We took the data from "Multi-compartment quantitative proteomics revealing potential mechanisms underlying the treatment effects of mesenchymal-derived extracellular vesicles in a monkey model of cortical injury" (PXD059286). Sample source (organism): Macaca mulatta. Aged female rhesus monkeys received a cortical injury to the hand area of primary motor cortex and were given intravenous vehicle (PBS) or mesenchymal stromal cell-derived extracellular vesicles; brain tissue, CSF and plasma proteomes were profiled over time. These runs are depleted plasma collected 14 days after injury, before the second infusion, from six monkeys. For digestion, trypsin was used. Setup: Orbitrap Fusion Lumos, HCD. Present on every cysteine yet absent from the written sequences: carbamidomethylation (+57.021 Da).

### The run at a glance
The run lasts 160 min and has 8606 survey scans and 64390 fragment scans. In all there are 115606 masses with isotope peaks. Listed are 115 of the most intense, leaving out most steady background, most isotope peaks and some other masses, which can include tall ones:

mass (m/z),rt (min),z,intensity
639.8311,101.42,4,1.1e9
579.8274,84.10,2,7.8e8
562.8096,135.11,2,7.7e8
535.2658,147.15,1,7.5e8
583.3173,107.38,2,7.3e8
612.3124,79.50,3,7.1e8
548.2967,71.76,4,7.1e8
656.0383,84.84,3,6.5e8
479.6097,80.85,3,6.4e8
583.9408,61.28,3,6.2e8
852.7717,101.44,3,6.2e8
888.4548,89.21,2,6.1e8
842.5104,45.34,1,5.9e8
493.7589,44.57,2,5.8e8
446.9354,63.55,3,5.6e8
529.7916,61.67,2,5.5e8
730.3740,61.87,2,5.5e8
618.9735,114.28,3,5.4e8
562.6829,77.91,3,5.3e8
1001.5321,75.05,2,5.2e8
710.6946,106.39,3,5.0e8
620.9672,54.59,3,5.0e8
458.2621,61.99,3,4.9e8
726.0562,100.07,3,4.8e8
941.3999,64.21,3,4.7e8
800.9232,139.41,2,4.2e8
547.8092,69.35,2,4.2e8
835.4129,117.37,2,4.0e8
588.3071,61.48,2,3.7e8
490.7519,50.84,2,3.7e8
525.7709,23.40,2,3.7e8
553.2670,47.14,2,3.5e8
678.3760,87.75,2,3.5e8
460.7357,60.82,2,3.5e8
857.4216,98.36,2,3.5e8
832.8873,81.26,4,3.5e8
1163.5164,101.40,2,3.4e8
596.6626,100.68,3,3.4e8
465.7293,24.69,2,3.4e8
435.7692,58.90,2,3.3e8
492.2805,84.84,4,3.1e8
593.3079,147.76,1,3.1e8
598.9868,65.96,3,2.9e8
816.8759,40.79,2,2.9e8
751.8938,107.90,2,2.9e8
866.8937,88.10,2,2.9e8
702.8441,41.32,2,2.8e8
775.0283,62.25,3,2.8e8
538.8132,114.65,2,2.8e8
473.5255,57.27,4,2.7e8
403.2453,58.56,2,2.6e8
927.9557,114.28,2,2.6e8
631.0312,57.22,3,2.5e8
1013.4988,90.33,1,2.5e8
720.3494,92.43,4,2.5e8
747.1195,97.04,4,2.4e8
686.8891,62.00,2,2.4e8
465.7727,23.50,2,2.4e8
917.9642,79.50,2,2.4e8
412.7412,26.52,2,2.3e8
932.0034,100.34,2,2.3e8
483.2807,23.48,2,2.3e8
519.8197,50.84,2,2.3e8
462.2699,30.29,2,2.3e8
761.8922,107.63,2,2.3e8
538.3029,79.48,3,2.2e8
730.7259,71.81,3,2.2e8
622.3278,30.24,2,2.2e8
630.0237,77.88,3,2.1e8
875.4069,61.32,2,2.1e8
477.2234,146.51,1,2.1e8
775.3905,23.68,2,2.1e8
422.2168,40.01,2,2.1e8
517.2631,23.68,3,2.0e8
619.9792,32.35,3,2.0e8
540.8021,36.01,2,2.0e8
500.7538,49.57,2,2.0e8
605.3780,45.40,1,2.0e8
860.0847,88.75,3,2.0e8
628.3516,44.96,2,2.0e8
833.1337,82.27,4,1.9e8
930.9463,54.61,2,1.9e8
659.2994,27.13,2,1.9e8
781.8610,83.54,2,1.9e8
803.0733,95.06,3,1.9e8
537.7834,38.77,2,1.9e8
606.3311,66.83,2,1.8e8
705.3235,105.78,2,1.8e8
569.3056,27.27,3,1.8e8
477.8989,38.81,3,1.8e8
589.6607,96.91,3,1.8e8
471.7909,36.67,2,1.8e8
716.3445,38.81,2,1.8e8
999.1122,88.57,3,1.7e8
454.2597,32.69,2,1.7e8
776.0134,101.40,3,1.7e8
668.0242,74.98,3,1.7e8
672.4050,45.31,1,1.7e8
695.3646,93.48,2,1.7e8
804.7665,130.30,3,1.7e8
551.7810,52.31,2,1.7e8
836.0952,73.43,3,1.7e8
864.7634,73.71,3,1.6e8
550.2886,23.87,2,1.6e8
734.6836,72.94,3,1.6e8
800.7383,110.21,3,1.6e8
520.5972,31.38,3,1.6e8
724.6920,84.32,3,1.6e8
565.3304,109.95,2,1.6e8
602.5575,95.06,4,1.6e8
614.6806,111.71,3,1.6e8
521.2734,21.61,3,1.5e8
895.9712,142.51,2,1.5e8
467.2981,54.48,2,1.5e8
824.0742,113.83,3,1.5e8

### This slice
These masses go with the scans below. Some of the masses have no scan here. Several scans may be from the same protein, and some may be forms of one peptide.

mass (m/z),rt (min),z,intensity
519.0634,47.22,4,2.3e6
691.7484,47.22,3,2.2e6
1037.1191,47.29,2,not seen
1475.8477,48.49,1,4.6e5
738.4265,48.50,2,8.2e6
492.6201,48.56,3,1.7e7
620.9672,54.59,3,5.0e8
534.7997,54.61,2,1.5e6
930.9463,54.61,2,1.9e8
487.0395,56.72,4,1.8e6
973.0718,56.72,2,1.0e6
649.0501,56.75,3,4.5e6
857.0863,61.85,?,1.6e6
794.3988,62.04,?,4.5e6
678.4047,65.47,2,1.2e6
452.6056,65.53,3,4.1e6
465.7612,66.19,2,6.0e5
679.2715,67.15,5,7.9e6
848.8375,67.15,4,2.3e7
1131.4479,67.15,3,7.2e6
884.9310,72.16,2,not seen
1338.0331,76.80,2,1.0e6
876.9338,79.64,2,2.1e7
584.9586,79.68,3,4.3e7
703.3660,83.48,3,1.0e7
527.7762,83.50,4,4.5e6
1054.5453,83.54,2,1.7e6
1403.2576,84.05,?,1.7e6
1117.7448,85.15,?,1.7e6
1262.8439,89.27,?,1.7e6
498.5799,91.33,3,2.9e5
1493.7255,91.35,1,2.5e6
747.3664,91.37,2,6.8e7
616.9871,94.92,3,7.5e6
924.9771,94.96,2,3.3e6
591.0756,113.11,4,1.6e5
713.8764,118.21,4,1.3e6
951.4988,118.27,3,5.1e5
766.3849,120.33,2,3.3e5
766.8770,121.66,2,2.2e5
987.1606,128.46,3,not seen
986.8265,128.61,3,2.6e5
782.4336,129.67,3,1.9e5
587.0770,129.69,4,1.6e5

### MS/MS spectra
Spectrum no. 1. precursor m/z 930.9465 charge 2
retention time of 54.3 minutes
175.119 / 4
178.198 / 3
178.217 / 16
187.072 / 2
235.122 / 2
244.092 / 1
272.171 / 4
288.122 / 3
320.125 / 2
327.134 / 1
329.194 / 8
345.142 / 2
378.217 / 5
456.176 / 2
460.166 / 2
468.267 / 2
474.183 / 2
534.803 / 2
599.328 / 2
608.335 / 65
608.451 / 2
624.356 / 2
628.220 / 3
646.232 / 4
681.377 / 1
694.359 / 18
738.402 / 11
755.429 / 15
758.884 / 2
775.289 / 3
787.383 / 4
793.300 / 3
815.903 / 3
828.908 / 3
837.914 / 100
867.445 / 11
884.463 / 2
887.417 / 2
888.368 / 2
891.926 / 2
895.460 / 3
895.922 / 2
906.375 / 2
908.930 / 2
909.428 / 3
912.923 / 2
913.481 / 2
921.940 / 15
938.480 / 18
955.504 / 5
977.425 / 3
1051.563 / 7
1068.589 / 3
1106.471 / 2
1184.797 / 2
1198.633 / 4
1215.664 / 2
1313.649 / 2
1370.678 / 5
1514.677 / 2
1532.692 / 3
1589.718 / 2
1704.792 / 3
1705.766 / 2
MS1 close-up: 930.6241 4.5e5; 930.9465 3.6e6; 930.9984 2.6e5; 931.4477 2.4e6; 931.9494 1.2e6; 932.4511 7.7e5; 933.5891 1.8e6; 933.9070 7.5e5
Candidate peptides:
1) ADTGEGDFLAEGGGVRGPR, 0.99
Source protein: Fibrinogen alpha chain (FGA, F6UZ60)
Fragment assignments:
175.119  y1
187.072  b2
244.092  internal GEG
272.171  y2
288.122  b3
320.125  internal GDF
327.134  b4-H2O
329.194  y3
345.142  b4
456.176  b5-H2O
468.267  y4-NH3
474.183  b5
534.803  y11++
599.328  y12-H2O++
608.335  y12++
624.356  y6-NH3
628.220  b7-H2O
646.232  b7
681.377  y7-NH3
694.359  y14++
738.402  y8-NH3
755.429  y8
758.884  y15++
775.289  b8-H2O
787.383  y16++
793.300  b8
828.908  y17-H2O++
837.914  y17++
867.445  y9-NH3
884.463  y9
888.368  b9-H2O
906.375  b9
921.940  precursor-H2O++
938.480  y10-NH3
955.504  y10
977.425  b10
1051.563  y11-NH3
1068.589  y11
1106.471  b11
1198.633  y12-NH3
1215.664  y12
1313.649  y13-NH3
1370.678  y14-NH3
1514.677  b16-H2O
1532.692  b16
1589.718  b17

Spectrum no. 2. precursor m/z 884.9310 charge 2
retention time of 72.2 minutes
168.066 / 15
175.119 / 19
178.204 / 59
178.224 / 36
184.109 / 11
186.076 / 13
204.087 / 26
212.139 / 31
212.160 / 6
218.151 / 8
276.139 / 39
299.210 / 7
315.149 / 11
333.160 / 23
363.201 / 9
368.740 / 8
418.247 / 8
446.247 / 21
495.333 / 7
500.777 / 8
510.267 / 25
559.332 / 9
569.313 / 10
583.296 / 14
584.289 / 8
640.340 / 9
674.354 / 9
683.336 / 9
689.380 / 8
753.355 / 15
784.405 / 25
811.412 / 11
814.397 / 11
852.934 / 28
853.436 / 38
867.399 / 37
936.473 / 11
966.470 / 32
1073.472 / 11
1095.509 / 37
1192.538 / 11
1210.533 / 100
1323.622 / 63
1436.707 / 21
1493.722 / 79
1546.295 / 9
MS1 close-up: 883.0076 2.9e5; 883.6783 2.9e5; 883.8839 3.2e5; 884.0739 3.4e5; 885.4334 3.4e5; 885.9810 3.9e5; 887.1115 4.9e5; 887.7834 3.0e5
Candidate peptides:
1) M[Oxidation]KGLIDEVNQDFTSR, 0.99
Source protein: Fibrinogen alpha chain (FGA, F6UZ60)
Fragment assignments:
175.119  y1
212.139  b2-CH4SO
276.139  b2
299.210  internal KGL
315.149  b3-H2O
333.160  b3
363.201  y3
418.247  a4
446.247  b4
495.333  b5-CH4SO
510.267  y4
559.332  b5
674.354  b6
753.355  y6
811.412  y14++
852.934  precursor-CH4SO++
853.436  precursor-CH4SO++ 13C
867.399  y7
966.470  y8
1095.509  y9
1192.538  y10-H2O
1210.533  y10
1323.622  y11
1436.707  y12
1493.722  y13

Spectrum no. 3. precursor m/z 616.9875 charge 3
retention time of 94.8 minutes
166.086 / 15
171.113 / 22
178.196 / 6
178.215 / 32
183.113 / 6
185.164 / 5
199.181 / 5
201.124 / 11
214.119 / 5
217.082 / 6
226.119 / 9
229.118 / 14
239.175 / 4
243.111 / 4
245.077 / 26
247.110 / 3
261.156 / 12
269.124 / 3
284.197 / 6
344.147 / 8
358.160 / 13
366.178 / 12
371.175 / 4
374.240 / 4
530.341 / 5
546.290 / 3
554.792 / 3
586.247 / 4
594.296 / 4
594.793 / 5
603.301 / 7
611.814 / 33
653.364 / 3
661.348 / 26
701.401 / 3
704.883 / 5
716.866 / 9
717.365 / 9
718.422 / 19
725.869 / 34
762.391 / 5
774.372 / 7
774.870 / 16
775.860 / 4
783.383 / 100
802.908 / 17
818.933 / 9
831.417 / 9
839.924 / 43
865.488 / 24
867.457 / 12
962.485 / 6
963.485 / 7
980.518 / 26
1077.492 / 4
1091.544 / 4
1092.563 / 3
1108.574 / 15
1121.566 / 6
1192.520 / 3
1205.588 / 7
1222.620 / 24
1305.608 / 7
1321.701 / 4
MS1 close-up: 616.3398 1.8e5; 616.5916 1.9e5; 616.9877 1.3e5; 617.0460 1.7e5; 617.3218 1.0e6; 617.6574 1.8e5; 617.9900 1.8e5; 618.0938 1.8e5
Candidate peptides:
1) GLIDEVNQDFTSRINK, 0.99
Source protein: Fibrinogen alpha chain (FGA, F6UZ60)
Fragment assignments:
171.113  b2
201.124  internal ID-CO
214.119  internal VN
217.082  internal DE-CO
229.118  internal ID
243.111  internal NQ
245.077  internal DE
261.156  y2
284.197  b3
344.147  internal DEV
358.160  internal IDE
374.240  y3
530.341  y4
554.792  y9++
603.301  y10-NH3++
611.814  y10++
661.348  y11++
701.401  y6-NH3
716.866  y12-H2O++
717.365  y12-H2O++ 13C
718.422  y6
725.869  y12++
774.372  y13-H2O++
774.870  y13-NH3++
783.383  y13++
831.417  y14-NH3++
839.924  y14++
865.488  y7
963.485  y8-NH3
980.518  y8
1091.544  y9-NH3
1108.574  y9
1205.588  y10-NH3
1222.620  y10

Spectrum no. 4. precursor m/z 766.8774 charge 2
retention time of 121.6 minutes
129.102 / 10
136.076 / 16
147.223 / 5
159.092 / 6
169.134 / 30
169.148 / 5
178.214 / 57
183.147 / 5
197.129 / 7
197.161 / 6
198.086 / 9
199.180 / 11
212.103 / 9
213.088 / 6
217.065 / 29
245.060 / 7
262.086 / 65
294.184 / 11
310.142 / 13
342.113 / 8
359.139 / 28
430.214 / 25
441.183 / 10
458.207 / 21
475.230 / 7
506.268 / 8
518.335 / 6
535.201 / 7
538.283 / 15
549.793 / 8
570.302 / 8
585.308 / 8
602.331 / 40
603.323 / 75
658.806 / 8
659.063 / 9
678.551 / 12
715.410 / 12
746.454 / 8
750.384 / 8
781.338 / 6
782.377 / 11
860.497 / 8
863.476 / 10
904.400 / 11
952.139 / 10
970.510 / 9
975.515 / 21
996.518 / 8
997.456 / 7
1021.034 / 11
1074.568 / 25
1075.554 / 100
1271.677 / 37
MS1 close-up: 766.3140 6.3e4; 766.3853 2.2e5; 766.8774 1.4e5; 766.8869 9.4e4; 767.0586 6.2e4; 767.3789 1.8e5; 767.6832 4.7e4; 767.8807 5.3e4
Candidate peptides:
1) M[Oxidation]NPVPDLFPPN[Deamidated]FK, 0.95
Source protein: Fibrinogen alpha chain (FGA, F6UZ60)
Fragment assignments:
129.102  y1-H2O
169.134  internal PV-CO
197.129  internal PV
212.103  internal NP
213.088  internal PD
245.060  b2-NH3
262.086  b2
294.184  y2
310.142  internal PPN[Deamidated]
342.113  b3-NH3
359.139  b3
430.214  a4
441.183  b4-NH3
458.207  b4
506.268  y4
538.283  y9++
603.323  y5
750.384  y6
863.476  y7
1075.554  y9
1271.677  y11

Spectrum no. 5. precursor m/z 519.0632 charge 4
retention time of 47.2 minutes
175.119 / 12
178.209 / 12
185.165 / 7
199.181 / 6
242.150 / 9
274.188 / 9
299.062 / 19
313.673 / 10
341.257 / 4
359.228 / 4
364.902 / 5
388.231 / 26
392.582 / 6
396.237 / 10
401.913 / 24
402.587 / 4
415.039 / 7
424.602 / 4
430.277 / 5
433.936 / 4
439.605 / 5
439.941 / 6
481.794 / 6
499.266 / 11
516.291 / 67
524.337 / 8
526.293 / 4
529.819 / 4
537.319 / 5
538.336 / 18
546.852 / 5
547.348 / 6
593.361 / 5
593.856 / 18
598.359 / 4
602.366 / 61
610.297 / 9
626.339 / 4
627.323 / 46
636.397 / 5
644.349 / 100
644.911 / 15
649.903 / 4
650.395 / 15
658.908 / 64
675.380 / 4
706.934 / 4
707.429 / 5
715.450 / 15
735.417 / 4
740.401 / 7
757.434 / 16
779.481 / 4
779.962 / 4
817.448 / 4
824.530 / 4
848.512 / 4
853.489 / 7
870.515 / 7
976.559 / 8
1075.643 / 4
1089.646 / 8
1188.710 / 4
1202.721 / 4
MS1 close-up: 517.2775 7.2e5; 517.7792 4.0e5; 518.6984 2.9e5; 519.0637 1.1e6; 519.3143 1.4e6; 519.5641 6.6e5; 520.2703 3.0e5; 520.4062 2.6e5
Candidate peptides:
1) KVIEKVQHIQLLQQNVR, 0.99
Source protein: Fibrinogen alpha chain (FGA, F6UZ60)
Fragment assignments:
175.119  y1
242.150  internal IQ
274.188  y2
341.257  b3
359.228  b9+++
388.231  y3
401.913  b10+++
439.605  b11+++
439.941  b11+++ 13C
481.794  b8++
499.266  y4-NH3
516.291  y4
529.819  b9-NH3++
538.336  b9++
593.361  b10-H2O++
593.856  b10-NH3++
602.366  b10++
627.323  y5-NH3
644.349  y5
649.903  b11-H2O++
650.395  b11-NH3++
658.908  b11++
706.934  b12-NH3++
707.429  b12-NH3++ 13C
715.450  b12++
740.401  y6-NH3
757.434  y6
779.481  b13++
853.489  y7-NH3
870.515  y7

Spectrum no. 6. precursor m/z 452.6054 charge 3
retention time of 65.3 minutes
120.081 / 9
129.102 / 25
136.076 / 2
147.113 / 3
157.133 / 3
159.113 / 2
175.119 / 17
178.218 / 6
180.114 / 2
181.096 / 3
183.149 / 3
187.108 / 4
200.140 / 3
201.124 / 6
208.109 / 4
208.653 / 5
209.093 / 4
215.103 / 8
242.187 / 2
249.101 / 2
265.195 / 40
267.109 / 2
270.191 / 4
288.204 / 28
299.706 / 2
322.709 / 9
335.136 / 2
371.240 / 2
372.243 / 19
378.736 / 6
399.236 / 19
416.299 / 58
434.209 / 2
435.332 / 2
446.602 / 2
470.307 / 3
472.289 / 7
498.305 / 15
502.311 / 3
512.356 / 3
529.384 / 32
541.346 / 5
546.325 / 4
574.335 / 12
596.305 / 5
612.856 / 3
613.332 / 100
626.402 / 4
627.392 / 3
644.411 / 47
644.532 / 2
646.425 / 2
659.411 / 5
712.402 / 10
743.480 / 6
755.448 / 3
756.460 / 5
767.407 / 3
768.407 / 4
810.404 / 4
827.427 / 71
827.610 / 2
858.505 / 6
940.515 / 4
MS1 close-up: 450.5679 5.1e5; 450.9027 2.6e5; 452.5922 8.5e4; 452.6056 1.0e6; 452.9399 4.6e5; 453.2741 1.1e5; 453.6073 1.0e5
Candidate peptides:
1) RLEVDVDIKIR, 0.99
Source protein: Fibrinogen alpha chain (FGA, F6UZ60)
Fragment assignments:
175.119  y1
187.108  internal VD-CO
200.140  y3-NH3++
208.653  y3++
215.103  internal VD
242.187  internal IK
265.195  y4++
270.191  b2
288.204  y2
322.709  y5++
371.240  a3
372.243  y6++
399.236  b3
416.299  y3
446.602  precursor-H2O+++
470.307  a4
498.305  b4
512.356  y4-NH3
529.384  y4
596.305  b5-NH3
613.332  b5
626.402  y5-H2O
644.411  y5
712.402  b6
743.480  y6
810.404  b7-NH3
827.427  b7
858.505  y7
940.515  b8

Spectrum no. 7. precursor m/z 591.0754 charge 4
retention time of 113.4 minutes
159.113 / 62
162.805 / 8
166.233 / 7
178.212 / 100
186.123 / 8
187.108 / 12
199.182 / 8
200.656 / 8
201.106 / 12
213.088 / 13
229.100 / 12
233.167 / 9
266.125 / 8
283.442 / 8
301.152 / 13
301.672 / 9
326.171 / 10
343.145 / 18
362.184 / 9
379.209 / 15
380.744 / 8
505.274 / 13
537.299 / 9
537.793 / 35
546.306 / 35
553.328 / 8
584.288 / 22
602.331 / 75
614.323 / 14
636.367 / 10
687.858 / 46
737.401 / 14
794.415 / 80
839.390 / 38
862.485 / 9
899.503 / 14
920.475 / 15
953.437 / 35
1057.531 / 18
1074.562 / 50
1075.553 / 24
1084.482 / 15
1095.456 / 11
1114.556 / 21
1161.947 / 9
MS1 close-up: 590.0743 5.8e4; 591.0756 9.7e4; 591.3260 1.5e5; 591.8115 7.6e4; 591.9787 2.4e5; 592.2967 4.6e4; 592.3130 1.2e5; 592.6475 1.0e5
Candidate peptides:
1) QHLPLIKM[Oxidation]NPVPDLFPPNFK, 0.90
Source protein: Fibrinogen alpha chain (FGA, F6UZ60)
Fragment assignments:
266.125  b2
301.672  y5++
326.171  internal PDL
362.184  b3-NH3
379.209  b3
505.274  y4
537.299  b9-H2O++
537.793  y9++
546.306  b9++
602.331  y5
862.485  y7
1057.531  y9-NH3
1074.562  y9

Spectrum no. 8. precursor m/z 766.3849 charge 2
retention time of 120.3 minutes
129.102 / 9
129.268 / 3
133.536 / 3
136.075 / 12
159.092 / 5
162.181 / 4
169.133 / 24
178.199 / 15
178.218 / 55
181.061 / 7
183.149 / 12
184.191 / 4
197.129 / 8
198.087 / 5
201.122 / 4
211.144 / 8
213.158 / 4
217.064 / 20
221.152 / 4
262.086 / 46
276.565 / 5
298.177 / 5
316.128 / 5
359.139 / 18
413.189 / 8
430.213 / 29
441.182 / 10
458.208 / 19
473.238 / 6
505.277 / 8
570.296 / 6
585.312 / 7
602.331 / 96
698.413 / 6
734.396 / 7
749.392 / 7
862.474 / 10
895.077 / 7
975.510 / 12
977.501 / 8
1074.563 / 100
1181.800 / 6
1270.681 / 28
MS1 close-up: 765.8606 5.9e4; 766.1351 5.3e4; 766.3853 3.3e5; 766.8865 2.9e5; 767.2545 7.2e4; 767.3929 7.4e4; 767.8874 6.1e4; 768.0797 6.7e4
Compared with scan 4, this peptide measures about 0.98 Da lighter. The peaks in common include scan 4's b2, b3 and b4. Moved by the same mass: scan 4's y4 to 505.277, y5 to 602.331, y6 to 749.392, y7 to 862.474, y9 to 1074.563.
Candidate peptides:
1) M[Oxidation]NPVPDLFPPNFK, 0.99
Source protein: Fibrinogen alpha chain (FGA, F6UZ60)
Fragment assignments:
129.102  y1-H2O
169.133  internal PV-CO
197.129  internal PV
198.087  b2-CH4SO
262.086  b2
359.139  b3
430.213  a4
441.182  b4-NH3
458.208  b4
473.238  internal PDLF
505.277  y4
570.296  internal PDLFP
602.331  y5
749.392  y6
862.474  y7
977.501  y8
1074.563  y9
1270.681  y11

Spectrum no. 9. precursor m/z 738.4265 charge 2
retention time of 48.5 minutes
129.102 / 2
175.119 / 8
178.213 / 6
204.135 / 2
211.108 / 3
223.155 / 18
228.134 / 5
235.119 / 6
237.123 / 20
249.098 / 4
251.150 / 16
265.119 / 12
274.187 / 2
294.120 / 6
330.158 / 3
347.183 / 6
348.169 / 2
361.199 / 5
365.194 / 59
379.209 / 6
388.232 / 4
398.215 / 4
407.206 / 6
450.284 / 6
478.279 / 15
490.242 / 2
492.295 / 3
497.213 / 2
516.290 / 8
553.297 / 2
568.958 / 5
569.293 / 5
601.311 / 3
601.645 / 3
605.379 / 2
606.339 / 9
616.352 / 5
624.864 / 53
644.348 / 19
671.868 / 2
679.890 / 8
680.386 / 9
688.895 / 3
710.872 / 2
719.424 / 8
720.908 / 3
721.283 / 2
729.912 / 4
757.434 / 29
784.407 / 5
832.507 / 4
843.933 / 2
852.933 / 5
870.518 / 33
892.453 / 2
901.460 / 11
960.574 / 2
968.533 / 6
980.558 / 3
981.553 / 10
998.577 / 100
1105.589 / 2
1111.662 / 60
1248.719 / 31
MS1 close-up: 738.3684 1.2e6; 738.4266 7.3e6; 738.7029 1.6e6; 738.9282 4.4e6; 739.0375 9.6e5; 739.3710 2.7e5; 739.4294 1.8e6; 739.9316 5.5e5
Against scan 5, this peptide measures about 597.39 Da lighter. Shared peaks include that scan's y1, y2, y3, y4, y5, y6 and y7.
Candidate peptides:
1) VQHIQLLQQNVR, 0.99
Source protein: Fibrinogen alpha chain (FGA, F6UZ60)
Fragment assignments:
175.119  y1
211.108  b2-NH3
223.155  internal HI-CO
228.134  b2
251.150  internal HI
274.187  y2
347.183  b3-H2O
348.169  b3-NH3
365.194  b3
379.209  internal QHI
388.232  y3
450.284  a4
478.279  b4
492.295  internal HIQL
516.290  y4
606.339  b5
616.352  y10-NH3++
624.864  y10++
644.348  y5
680.386  y11-NH3++
688.895  y11++
719.424  b6
729.912  precursor-NH3++
757.434  y6
832.507  b7
870.518  y7
960.574  b8
981.553  y8-NH3
998.577  y8
1111.662  y9
1248.719  y10

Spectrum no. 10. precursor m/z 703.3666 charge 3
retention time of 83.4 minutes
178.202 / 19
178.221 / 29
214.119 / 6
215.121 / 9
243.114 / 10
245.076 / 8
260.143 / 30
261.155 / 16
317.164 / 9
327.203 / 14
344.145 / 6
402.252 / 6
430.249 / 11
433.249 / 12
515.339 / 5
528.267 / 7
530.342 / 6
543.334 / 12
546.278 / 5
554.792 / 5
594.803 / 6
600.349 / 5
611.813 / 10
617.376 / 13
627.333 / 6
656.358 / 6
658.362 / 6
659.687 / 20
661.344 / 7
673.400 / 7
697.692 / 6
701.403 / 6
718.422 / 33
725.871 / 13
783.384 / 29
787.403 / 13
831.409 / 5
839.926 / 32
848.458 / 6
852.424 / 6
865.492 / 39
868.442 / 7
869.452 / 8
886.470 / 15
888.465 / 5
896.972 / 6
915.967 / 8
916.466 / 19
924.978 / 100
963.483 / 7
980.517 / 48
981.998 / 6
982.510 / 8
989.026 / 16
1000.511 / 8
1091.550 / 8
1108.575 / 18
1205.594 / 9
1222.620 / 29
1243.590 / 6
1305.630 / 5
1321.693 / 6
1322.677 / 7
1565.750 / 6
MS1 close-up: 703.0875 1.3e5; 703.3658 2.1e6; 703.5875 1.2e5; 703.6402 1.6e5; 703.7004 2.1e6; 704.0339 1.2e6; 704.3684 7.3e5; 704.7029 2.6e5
Compared with scan 3, the neutral mass is about 259.14 Da heavier. The peaks in common include scan 3's y9, y9++, y10, y10++, y11++, y12++, y13++ and y14++. Moved by the same mass: that scan's b2 to 430.249 (b4 here), b3 to 543.334 (b5 here).
Candidate peptides:
1) MKGLIDEVNQDFTSRINK, 0.99
Source protein: Fibrinogen alpha chain (FGA, F6UZ60)
Fragment assignments:
214.119  internal VN
243.114  b2-NH3
245.076  internal DE
260.143  b2
261.155  y2
317.164  b3
344.145  internal DEV
402.252  a4
430.249  b4
433.249  y7++
515.339  a5
530.342  y4
543.334  b5
546.278  y9-NH3++
554.792  y9++
600.349  y5-NH3
611.813  y10++
617.376  y5
658.362  b6
659.687  y17+++
661.344  y11++
697.692  precursor-NH3+++
718.422  y6
725.871  y12++
783.384  y13++
787.403  b7
831.409  y14-NH3++
839.926  y14++
848.458  y7-NH3
865.492  y7
869.452  b8-NH3
886.470  b8
916.466  y16-NH3++
924.978  y16++
963.483  y8-NH3
980.517  y8
982.510  b9-H2O
989.026  y17++
1000.511  b9
1091.550  y9-NH3
1108.575  y9
1205.594  y10-NH3
1222.620  y10
1243.590  b11
1321.693  y11
1565.750  y13

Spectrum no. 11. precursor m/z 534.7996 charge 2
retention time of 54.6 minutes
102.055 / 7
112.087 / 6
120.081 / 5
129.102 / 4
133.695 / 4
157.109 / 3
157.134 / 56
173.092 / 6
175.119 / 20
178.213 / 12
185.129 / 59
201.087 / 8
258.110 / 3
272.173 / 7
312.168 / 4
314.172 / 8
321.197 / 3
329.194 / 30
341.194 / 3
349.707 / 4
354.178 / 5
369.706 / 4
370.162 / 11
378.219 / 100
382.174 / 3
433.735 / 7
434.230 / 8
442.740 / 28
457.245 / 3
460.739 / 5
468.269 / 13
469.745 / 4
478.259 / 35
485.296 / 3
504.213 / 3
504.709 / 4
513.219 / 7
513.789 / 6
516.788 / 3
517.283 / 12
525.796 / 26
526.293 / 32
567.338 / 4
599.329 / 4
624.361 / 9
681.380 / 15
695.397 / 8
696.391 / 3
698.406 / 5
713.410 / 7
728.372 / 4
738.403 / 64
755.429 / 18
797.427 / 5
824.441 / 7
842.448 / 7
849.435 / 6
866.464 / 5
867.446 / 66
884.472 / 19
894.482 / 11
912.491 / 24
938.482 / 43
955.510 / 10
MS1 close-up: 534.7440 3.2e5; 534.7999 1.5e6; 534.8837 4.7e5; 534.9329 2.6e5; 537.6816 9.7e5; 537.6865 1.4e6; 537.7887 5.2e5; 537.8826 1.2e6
Compared with scan 1, the neutral mass is about 792.29 Da lighter. The two peak together, so the shorter may have broken off the longer in the ion source. The peaks in common include scan 1's y1, y2, y3, y8, y9 and y10. Moved by the same mass: scan 1's b10 to 185.129 (b2 here), b11 to 314.172 (b3 here), b17 to 797.427 (b9 here).
Candidate peptides:
1) LAEGGGVRGPR, 0.99
Source protein: Fibrinogen alpha chain (FGA, F6UZ60)
Fragment assignments:
102.055  Imm-E
112.087  Imm-R-NH3
157.109  y1-H2O
157.134  a2
173.092  internal AE-CO
175.119  y1
185.129  b2
201.087  internal AE
258.110  internal AEG
272.173  y2
312.168  y3-NH3
314.172  b3
321.197  y6++
329.194  y3
341.194  y7-NH3++
349.707  y7++
369.706  y8-NH3++
378.219  y8++
433.735  y9-H2O++
434.230  y9-NH3++
442.740  y9++
468.269  y4-NH3
469.745  y10-NH3++
478.259  y10++
485.296  y4
525.796  precursor-H2O++
526.293  precursor-NH3++
567.338  y5-NH3
624.361  y6-NH3
681.380  y7-NH3
698.406  y7
738.403  y8-NH3
755.429  y8
797.427  b9
866.464  y9-H2O
867.446  y9-NH3
884.472  y9
894.482  b10
938.482  y10-NH3
955.510  y10

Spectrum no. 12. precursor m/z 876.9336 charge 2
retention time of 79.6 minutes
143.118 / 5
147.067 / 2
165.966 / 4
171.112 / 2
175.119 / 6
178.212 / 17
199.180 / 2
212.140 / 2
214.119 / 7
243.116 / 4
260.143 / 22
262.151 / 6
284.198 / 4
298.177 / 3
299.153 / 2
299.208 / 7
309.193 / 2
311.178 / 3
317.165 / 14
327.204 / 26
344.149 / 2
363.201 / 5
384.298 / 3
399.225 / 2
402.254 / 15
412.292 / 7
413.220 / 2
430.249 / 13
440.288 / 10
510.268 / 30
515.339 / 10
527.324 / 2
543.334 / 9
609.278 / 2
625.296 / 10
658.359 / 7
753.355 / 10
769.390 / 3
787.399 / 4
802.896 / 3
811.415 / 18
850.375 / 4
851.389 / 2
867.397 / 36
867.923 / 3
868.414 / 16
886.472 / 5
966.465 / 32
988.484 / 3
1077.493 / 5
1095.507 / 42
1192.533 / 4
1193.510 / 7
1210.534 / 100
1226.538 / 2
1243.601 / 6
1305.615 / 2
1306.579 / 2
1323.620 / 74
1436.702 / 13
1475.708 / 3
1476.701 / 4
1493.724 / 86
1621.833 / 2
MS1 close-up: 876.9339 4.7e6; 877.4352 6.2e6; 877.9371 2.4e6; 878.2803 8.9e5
Compared with scan 2, the neutral mass is about 15.99 Da lighter. Recurring here: scan 2's y7, y8, y9, y10, y11, y12, y13 and y14++. Shifted by that mass: scan 2's b2 to 260.143, b3 to 317.165, b4 to 430.249, b5 to 543.334, b6 to 658.359.
Candidate peptides:
1) MKGLIDEVNQDFTSR, 0.99
Source protein: Fibrinogen alpha chain (FGA, F6UZ60)
Fragment assignments:
143.118  internal GL-CO
171.112  internal GL
175.119  y1
214.119  internal VN
243.116  b2-NH3
260.143  b2
262.151  y2
284.198  internal GLI
299.153  b3-H2O
299.208  internal KGL
317.165  b3
344.149  internal DEV
363.201  y3
399.225  internal GLID
402.254  a4
412.292  internal KGLI
413.220  b4-NH3
430.249  b4
510.268  y4
515.339  a5
543.334  b5
625.296  y5
658.359  b6
753.355  y6
769.390  b7-H2O
787.399  b7
802.896  y14-NH3++
811.415  y14++
850.375  y7-NH3
867.397  y7
867.923  precursor-H2O++
868.414  precursor-NH3++
886.472  b8
966.465  y8
1077.493  y9-H2O
1095.507  y9
1192.533  y10-H2O
1193.510  y10-NH3
1210.534  y10
1243.601  b11
1305.615  y11-H2O
1323.620  y11
1436.702  y12
1475.708  y13-H2O
1476.701  y13-NH3
1493.724  y13
1621.833  y14

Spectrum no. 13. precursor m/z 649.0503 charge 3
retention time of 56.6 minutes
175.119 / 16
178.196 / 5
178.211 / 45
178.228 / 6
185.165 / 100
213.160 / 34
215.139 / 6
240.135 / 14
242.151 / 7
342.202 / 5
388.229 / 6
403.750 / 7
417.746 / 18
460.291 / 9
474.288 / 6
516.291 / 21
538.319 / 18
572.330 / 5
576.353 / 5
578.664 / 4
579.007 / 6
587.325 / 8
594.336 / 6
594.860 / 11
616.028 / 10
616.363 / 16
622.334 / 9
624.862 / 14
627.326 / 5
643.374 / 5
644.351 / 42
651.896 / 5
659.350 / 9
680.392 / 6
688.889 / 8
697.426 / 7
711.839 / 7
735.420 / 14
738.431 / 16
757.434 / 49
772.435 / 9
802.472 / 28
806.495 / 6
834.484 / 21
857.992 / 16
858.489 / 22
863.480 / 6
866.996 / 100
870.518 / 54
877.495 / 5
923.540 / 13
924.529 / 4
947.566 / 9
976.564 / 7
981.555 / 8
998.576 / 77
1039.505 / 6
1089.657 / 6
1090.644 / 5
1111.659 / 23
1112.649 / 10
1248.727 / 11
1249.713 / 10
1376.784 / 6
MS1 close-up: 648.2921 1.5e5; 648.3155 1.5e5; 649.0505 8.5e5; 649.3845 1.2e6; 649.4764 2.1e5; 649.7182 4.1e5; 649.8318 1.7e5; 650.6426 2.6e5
Compared with scan 5, this peptide measures about 128.09 Da lighter. The peaks in common include scan 5's y1, y3, y4, y5, y6 and y7. Shifted by that mass, divided by the ion's charge: that scan's b3 to 213.160 (b2 here), b8++ to 417.746 (b7++ here), b9++ to 474.288 (b8++ here), b10++ to 538.319 (b9++ here), b11++ to 594.860 (b10++ here).
Candidate peptides:
1) VIEKVQHIQLLQQNVR, 0.99
Source protein: Fibrinogen alpha chain (FGA, F6UZ60)
Fragment assignments:
175.119  y1
185.165  a2
213.160  b2
242.151  internal IQ
342.202  b3
388.229  y3
417.746  b7++
474.288  b8++
516.291  y4
538.319  b9++
594.860  b10++
616.028  y15+++
616.363  y15+++ 13C
624.862  y10++
627.326  y5-NH3
643.374  precursor-NH3+++
644.351  y5
680.392  b6-NH3
688.889  y11++
697.426  b6
738.431  y12++
757.434  y6
802.472  y13++
806.495  a7
834.484  b7
857.992  y14-H2O++
858.489  y14-NH3++
866.996  y14++
870.518  y7
877.495  b15-NH3++
923.540  y15++
947.566  b8
981.555  y8-NH3
998.576  y8
1111.659  y9
1248.727  y10
1376.784  y11

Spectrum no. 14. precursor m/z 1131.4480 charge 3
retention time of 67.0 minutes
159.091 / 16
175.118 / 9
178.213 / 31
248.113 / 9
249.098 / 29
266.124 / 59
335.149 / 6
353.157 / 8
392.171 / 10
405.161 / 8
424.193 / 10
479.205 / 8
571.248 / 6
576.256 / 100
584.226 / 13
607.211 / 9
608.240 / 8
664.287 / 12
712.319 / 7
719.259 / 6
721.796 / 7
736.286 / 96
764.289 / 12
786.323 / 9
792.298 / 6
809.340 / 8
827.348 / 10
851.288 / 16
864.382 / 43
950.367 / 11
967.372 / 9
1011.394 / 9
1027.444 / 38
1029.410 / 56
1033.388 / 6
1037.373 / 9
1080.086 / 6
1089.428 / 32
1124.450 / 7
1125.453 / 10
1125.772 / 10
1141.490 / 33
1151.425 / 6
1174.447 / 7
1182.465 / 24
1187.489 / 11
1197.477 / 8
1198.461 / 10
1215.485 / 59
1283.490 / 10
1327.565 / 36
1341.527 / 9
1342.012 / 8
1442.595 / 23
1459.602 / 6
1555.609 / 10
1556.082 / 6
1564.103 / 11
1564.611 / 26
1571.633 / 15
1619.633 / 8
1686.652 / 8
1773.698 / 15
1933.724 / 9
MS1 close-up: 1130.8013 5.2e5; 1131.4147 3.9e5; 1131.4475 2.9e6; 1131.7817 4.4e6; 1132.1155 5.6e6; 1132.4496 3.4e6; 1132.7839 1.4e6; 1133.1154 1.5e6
Candidate peptides:
1) HQSACKDSDWPFCSDEDWNYKCPSGCR, 0.99
Source protein: Fibrinogen alpha chain (FGA, F6UZ60)
Fragment assignments:
159.091  Imm-W
175.118  y1
248.113  b2-H2O
249.098  b2-NH3
266.124  b2
335.149  y2
353.157  b3
392.171  y3
405.161  internal PFC
424.193  b4
479.205  y4
571.248  y9++
576.256  y5
584.226  b5
608.240  b10++
664.287  y10++
712.319  b6
719.259  y6-NH3
721.796  y11++
736.286  y6
786.323  y12++
809.340  b7-H2O
827.348  b7
864.382  y7
967.372  y15++
1011.394  b9-H2O
1027.444  y8
1029.410  b9
1033.388  b17++
1089.428  y17++
1124.450  y9-NH3
1125.453  precursor-H2O+++
1125.772  precursor-NH3+++
1141.490  y9
1174.447  b19-H2O++
1182.465  y18++
1187.489  a10
1197.477  b10-H2O
1198.461  b10-NH3
1215.485  b10
1283.490  y20++
1327.565  y10
1442.595  y11
1459.602  b12
1555.609  y25-NH3++
1564.103  y25++
1564.611  y25++ 13C
1571.633  y12
1619.633  b13
1686.652  y13
1773.698  y14
1933.724  y15

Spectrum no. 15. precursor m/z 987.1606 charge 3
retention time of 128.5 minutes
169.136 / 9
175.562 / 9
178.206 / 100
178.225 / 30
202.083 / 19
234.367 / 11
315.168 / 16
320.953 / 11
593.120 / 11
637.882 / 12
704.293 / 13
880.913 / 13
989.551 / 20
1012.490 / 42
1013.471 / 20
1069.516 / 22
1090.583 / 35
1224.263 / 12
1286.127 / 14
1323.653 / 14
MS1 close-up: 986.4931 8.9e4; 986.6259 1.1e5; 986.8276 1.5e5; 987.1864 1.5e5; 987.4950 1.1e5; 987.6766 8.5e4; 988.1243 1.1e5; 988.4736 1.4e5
Candidate peptides:
1) NSLFDYQKNNKDSNSLTTNIMEILR isolated at M+1, 0.60
2) other, 0.40
Source protein: Fibrinogen alpha chain (FGA, F6UZ60), if the peptide is right
Fragment assignments:
202.083  b2
315.168  b3
989.551  y8
1090.583  y9

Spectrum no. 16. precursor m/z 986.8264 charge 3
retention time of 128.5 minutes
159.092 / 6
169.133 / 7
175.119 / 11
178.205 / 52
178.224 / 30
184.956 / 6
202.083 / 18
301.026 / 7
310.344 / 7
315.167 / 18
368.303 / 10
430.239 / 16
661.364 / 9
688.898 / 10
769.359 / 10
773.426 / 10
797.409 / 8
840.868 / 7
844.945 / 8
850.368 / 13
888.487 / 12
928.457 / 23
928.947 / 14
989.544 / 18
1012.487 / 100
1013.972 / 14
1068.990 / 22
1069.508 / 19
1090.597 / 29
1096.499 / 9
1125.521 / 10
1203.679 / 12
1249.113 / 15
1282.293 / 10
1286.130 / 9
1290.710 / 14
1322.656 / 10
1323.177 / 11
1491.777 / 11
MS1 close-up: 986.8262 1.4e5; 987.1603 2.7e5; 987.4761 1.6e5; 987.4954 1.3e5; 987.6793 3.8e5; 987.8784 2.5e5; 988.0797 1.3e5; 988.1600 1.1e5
Candidate peptides:
1) NSLFDYQKNNKDSNSLTTNIMEILR, 0.90
Source protein: Fibrinogen alpha chain (FGA, F6UZ60)
Fragment assignments:
175.119  y1
202.083  b2
315.167  b3
661.364  y5
769.359  b13-NH3++
850.368  b7-H2O
888.487  y7
989.544  y8
1090.597  y9
1203.679  y10
1249.113  y21++
1290.710  y11
1322.656  y22++
1491.777  y13

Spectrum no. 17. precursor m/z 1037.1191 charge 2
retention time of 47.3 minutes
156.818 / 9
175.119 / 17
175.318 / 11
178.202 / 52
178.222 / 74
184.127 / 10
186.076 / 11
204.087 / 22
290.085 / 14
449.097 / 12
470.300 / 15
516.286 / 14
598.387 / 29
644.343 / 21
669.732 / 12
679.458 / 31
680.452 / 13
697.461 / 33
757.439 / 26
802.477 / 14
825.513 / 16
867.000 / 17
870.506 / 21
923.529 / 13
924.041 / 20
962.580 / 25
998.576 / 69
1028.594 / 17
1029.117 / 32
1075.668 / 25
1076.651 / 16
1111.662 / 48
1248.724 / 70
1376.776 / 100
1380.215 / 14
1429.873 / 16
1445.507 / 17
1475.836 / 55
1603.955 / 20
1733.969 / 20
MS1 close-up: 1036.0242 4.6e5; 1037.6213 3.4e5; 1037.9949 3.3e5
Same neutral mass as scan 5, at another charge and at about the same time. The peaks in common include that scan's y1, y4, y5, y6 and y7.
Candidate peptides:
1) KVIEKVQHIQLLQQNVR, 0.99
Source protein: Fibrinogen alpha chain (FGA, F6UZ60)
Fragment assignments:
175.119  y1
470.300  b4
516.286  y4
598.387  b5
644.343  y5
679.458  b6-H2O
697.461  b6
757.439  y6
802.477  y13++
825.513  b7
867.000  y14++
870.506  y7
923.529  y15++
962.580  b8
998.576  y8
1028.594  precursor-NH3++
1075.668  b9
1111.662  y9
1248.724  y10
1376.776  y11
1429.873  b12
1475.836  y12
1603.955  y13

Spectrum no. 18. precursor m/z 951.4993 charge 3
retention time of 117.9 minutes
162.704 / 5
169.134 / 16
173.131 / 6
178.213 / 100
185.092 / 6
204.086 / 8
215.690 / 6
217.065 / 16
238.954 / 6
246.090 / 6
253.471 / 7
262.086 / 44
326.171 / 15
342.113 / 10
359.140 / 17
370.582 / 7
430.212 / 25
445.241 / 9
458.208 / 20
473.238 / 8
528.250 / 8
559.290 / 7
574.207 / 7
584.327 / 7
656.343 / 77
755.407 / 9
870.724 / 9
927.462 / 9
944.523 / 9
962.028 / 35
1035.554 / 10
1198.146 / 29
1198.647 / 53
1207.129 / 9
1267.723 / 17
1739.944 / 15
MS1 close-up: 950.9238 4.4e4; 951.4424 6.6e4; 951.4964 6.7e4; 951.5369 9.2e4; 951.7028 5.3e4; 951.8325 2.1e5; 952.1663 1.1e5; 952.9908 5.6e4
Against scan 8, this peptide measures about 1320.72 Da heavier. The peaks in common include scan 8's b2, b3 and b4.
Candidate peptides:
1) M[Oxidation]NPVPDLFPPNFKSQLQKVPPEWK, 0.90
Source protein: Fibrinogen alpha chain (FGA, F6UZ60)
Fragment assignments:
262.086  b2
326.171  internal PDL
342.113  b3-NH3
359.140  b3
430.212  a4
458.208  b4
473.238  internal PDLF
559.290  y4
656.343  y5
755.407  y6
962.028  y16++
1035.554  y17++
1198.146  y20++
1198.647  y20++ 13C

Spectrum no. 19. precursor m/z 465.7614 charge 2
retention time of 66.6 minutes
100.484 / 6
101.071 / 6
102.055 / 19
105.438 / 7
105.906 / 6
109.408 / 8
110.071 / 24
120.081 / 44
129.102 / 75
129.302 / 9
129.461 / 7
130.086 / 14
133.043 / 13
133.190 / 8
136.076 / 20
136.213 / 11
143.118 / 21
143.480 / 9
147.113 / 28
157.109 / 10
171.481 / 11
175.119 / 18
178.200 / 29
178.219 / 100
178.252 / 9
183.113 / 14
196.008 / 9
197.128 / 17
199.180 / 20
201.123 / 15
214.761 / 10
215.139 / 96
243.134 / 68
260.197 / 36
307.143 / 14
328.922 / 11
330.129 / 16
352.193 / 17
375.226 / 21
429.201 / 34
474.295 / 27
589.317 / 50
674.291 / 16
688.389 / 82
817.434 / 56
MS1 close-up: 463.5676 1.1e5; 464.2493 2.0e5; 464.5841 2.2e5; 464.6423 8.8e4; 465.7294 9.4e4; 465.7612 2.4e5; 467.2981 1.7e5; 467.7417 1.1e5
Candidate peptides:
1) LEVDVDIK, 0.99
Source protein: Fibrinogen alpha chain (FGA, F6UZ60)
Fragment assignments:
102.055  Imm-E
129.102  y1-H2O
130.086  y1-NH3
147.113  y1
215.139  a2
243.134  b2
260.197  y2
330.129  internal DVD
375.226  y3
429.201  internal VDVD
474.295  y4
589.317  y5
688.389  y6
817.434  y7

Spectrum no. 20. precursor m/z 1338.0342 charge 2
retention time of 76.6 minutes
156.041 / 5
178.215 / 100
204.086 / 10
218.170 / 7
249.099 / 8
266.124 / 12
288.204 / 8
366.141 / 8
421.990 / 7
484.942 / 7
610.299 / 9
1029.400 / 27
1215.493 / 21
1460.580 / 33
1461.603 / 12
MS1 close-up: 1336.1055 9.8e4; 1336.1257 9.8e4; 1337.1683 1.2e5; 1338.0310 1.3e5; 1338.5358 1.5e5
Against scan 14, this peptide measures about 717.27 Da lighter. Shared peaks include that scan's b2, b9 and b10. Moved by the same mass: scan 14's y10 to 610.299 (y4 here).
Candidate peptides:
1) HQSACKDSDWPFCSDEDWNYK, 0.60
2) other, 0.40
Source protein: Fibrinogen alpha chain (FGA, F6UZ60), if the peptide is right
Fragment assignments:
249.099  b2-NH3
266.124  b2
610.299  y4
1029.400  b9
1215.493  b10
1460.580  y11

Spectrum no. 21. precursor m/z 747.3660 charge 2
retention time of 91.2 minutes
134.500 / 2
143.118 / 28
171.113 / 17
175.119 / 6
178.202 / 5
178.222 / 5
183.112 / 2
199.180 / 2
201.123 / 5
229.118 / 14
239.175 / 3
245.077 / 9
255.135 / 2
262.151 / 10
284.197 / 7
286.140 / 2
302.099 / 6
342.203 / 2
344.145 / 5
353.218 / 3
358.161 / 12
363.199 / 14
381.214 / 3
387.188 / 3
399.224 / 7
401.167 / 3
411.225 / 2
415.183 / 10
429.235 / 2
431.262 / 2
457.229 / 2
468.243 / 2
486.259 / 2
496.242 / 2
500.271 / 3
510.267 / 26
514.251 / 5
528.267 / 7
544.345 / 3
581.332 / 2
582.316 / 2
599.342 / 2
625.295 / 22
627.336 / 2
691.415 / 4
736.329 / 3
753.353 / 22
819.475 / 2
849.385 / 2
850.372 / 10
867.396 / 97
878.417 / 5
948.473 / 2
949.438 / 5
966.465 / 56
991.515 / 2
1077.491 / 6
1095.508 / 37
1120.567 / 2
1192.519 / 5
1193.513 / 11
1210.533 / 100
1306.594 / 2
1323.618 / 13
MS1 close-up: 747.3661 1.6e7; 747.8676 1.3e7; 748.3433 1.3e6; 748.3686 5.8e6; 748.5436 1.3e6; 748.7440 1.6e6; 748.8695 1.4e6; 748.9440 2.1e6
Relative to scan 12, this peptide measures about 259.14 Da lighter. The peaks in common include scan 12's y4, y5, y6, y7, y8, y9, y10 and y11. Shifted by that mass: that scan's b4 to 171.113 (b2 here), b5 to 284.197 (b3 here), b6 to 399.224 (b4 here), b7 to 528.267 (b5 here), b8 to 627.336 (b6 here).
Candidate peptides:
1) GLIDEVNQDFTSR, 0.99
Source protein: Fibrinogen alpha chain (FGA, F6UZ60)
Fragment assignments:
143.118  a2
171.113  b2
175.119  y1
201.123  internal ID-CO
229.118  internal ID
245.077  internal DE
262.151  y2
284.197  b3
342.203  internal LID
344.145  internal DEV
358.161  internal IDE
363.199  y3
381.214  b4-H2O
399.224  b4
457.229  internal IDEV
500.271  a5
510.267  y4
528.267  b5
599.342  a6
625.295  y5
627.336  b6
736.329  y6-NH3
753.353  y6
849.385  y7-H2O
850.372  y7-NH3
867.396  y7
949.438  y8-NH3
966.465  y8
1077.491  y9-H2O
1095.508  y9
1192.519  y10-H2O
1193.513  y10-NH3
1210.533  y10
1306.594  y11-NH3
1323.618  y11

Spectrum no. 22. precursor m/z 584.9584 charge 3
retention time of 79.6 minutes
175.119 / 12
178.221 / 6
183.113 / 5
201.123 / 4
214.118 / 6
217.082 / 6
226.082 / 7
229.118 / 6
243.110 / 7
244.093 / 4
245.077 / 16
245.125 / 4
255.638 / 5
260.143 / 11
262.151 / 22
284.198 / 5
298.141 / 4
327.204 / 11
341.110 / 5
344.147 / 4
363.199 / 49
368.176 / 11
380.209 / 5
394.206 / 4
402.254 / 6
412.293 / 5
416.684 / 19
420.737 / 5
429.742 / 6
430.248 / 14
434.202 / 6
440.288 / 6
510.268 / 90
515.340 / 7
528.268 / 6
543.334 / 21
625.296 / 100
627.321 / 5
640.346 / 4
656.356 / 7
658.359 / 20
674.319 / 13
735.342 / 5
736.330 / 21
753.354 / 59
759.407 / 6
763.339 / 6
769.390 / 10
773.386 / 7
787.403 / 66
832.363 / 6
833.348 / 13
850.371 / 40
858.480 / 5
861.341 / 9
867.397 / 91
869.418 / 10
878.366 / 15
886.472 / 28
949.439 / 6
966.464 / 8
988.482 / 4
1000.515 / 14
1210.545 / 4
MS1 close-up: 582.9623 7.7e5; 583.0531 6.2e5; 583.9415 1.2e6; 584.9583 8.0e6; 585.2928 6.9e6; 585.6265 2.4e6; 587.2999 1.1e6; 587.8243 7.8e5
Same neutral mass as scan 12, at another charge and at about the same time. Recurring here: scan 12's y2, y3, y4, y5, y6, y7, y8 and y10.
Candidate peptides:
1) MKGLIDEVNQDFTSR, 0.99
Source protein: Fibrinogen alpha chain (FGA, F6UZ60)
Fragment assignments:
175.119  y1
201.123  internal ID-CO
214.118  internal VN
217.082  internal DE-CO
229.118  internal ID
243.110  internal NQ
244.093  internal QD
245.077  internal DE
245.125  y2-NH3
255.638  y4++
260.143  b2
262.151  y2
284.198  internal GLI
344.147  internal DEV
363.199  y3
368.176  y6-H2O++
394.206  b7++
402.254  a4
412.293  internal KGLI
430.248  b4
434.202  y7++
510.268  y4
515.340  a5
543.334  b5
625.296  y5
640.346  b6-H2O
658.359  b6
735.342  y6-H2O
736.330  y6-NH3
753.354  y6
759.407  a7
769.390  b7-H2O
787.403  b7
850.371  y7-NH3
858.480  a8
867.397  y7
886.472  b8
949.439  y8-NH3
966.464  y8
1000.515  b9
1210.545  y10

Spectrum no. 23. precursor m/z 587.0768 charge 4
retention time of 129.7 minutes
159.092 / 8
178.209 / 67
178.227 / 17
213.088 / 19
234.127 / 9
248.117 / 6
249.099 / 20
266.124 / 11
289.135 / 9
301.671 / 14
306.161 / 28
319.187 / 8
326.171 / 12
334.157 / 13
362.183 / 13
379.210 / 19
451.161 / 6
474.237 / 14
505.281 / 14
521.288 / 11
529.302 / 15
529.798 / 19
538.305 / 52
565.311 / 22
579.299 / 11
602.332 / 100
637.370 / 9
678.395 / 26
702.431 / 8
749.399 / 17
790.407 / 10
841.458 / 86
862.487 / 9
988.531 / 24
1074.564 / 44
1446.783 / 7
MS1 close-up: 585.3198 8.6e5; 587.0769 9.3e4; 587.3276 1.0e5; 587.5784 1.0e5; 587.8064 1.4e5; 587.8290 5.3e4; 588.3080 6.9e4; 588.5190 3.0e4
Relative to scan 7, the neutral mass is about 15.99 Da lighter. Recurring here: scan 7's b2, b3, y4, y5, y5++, y7 and y9. Shifted by that mass, divided by the ion's charge: that scan's b9++ to 538.305.
Candidate peptides:
1) QHLPLIKMNPVPDLFPPNFK, 0.90
Source protein: Fibrinogen alpha chain (FGA, F6UZ60)
Fragment assignments:
213.088  internal PD
248.117  b2-H2O
249.099  b2-NH3
266.124  b2
301.671  y5++
326.171  internal PDL
362.183  b3-NH3
379.210  b3
505.281  y4
529.302  b9-H2O++
529.798  b9-NH3++
538.305  b9++
602.332  y5
702.431  b6
749.399  y6
862.487  y7
1074.564  y9

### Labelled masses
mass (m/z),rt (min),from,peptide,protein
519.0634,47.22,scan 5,KVIEKVQHIQLLQQNVR,FGA
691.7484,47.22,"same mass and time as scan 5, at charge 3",KVIEKVQHIQLLQQNVR,FGA
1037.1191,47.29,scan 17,KVIEKVQHIQLLQQNVR,FGA
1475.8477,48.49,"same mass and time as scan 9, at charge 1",VQHIQLLQQNVR,FGA
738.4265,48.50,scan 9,VQHIQLLQQNVR,FGA
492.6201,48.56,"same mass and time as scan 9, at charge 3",VQHIQLLQQNVR,FGA
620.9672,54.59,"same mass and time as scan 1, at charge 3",ADTGEGDFLAEGGGVRGPR,FGA
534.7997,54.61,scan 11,LAEGGGVRGPR,FGA
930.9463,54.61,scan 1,ADTGEGDFLAEGGGVRGPR,FGA
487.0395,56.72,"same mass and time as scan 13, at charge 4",VIEKVQHIQLLQQNVR,FGA
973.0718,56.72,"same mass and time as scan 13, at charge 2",VIEKVQHIQLLQQNVR,FGA
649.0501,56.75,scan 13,VIEKVQHIQLLQQNVR,FGA
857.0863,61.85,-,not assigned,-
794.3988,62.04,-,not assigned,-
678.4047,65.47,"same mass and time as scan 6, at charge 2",RLEVDVDIKIR,FGA
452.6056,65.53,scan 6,RLEVDVDIKIR,FGA
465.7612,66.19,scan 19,LEVDVDIK,FGA
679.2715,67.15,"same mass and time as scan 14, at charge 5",HQSACKDSDWPFCSDEDWNYKCPSGCR,FGA
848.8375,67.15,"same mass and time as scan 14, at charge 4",HQSACKDSDWPFCSDEDWNYKCPSGCR,FGA
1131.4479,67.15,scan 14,HQSACKDSDWPFCSDEDWNYKCPSGCR,FGA
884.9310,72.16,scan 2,M[Oxidation]KGLIDEVNQDFTSR,FGA
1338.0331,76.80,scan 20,HQSACKDSDWPFCSDEDWNYK (uncertain),"FGA, if the peptide is right"
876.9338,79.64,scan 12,MKGLIDEVNQDFTSR,FGA
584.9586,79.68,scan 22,MKGLIDEVNQDFTSR,FGA
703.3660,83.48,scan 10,MKGLIDEVNQDFTSRINK,FGA
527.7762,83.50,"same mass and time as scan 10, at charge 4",MKGLIDEVNQDFTSRINK,FGA
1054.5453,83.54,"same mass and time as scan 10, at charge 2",MKGLIDEVNQDFTSRINK,FGA
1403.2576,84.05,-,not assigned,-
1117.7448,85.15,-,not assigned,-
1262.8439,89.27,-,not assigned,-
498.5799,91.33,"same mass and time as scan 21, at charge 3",GLIDEVNQDFTSR,FGA
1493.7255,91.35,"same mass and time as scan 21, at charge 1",GLIDEVNQDFTSR,FGA
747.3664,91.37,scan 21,GLIDEVNQDFTSR,FGA
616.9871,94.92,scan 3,GLIDEVNQDFTSRINK,FGA
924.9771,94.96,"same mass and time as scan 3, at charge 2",GLIDEVNQDFTSRINK,FGA
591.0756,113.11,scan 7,QHLPLIKM[Oxidation]NPVPDLFPPNFK,FGA
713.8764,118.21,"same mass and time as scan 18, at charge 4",M[Oxidation]NPVPDLFPPNFKSQLQKVPPEWK,FGA
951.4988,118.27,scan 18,M[Oxidation]NPVPDLFPPNFKSQLQKVPPEWK,FGA
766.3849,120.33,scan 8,M[Oxidation]NPVPDLFPPNFK,FGA
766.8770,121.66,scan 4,M[Oxidation]NPVPDLFPPN[Deamidated]FK,FGA
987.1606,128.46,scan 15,NSLFDYQKNNKDSNSLTTNIMEILR isolated at M+1 (uncertain),"FGA, if the peptide is right"
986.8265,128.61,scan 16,NSLFDYQKNNKDSNSLTTNIMEILR,FGA
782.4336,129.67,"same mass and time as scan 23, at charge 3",QHLPLIKMNPVPDLFPPNFK,FGA
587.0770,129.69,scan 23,QHLPLIKMNPVPDLFPPNFK,FGA

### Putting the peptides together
- Scans 1, 2, 3, 4, 5, 6, 7, 8, 9, 10, 11, 12, 13, 14, 16, 17, 18, 19, 21, 22 and 23: 16 peptides of Fibrinogen alpha chain (FGA, F6UZ60). These scans cover residues 47-65, 70-114, 117-141, 171-187, 195-205 and 246-276 of its 928 residues. Scans 15 and 20 may belong here too.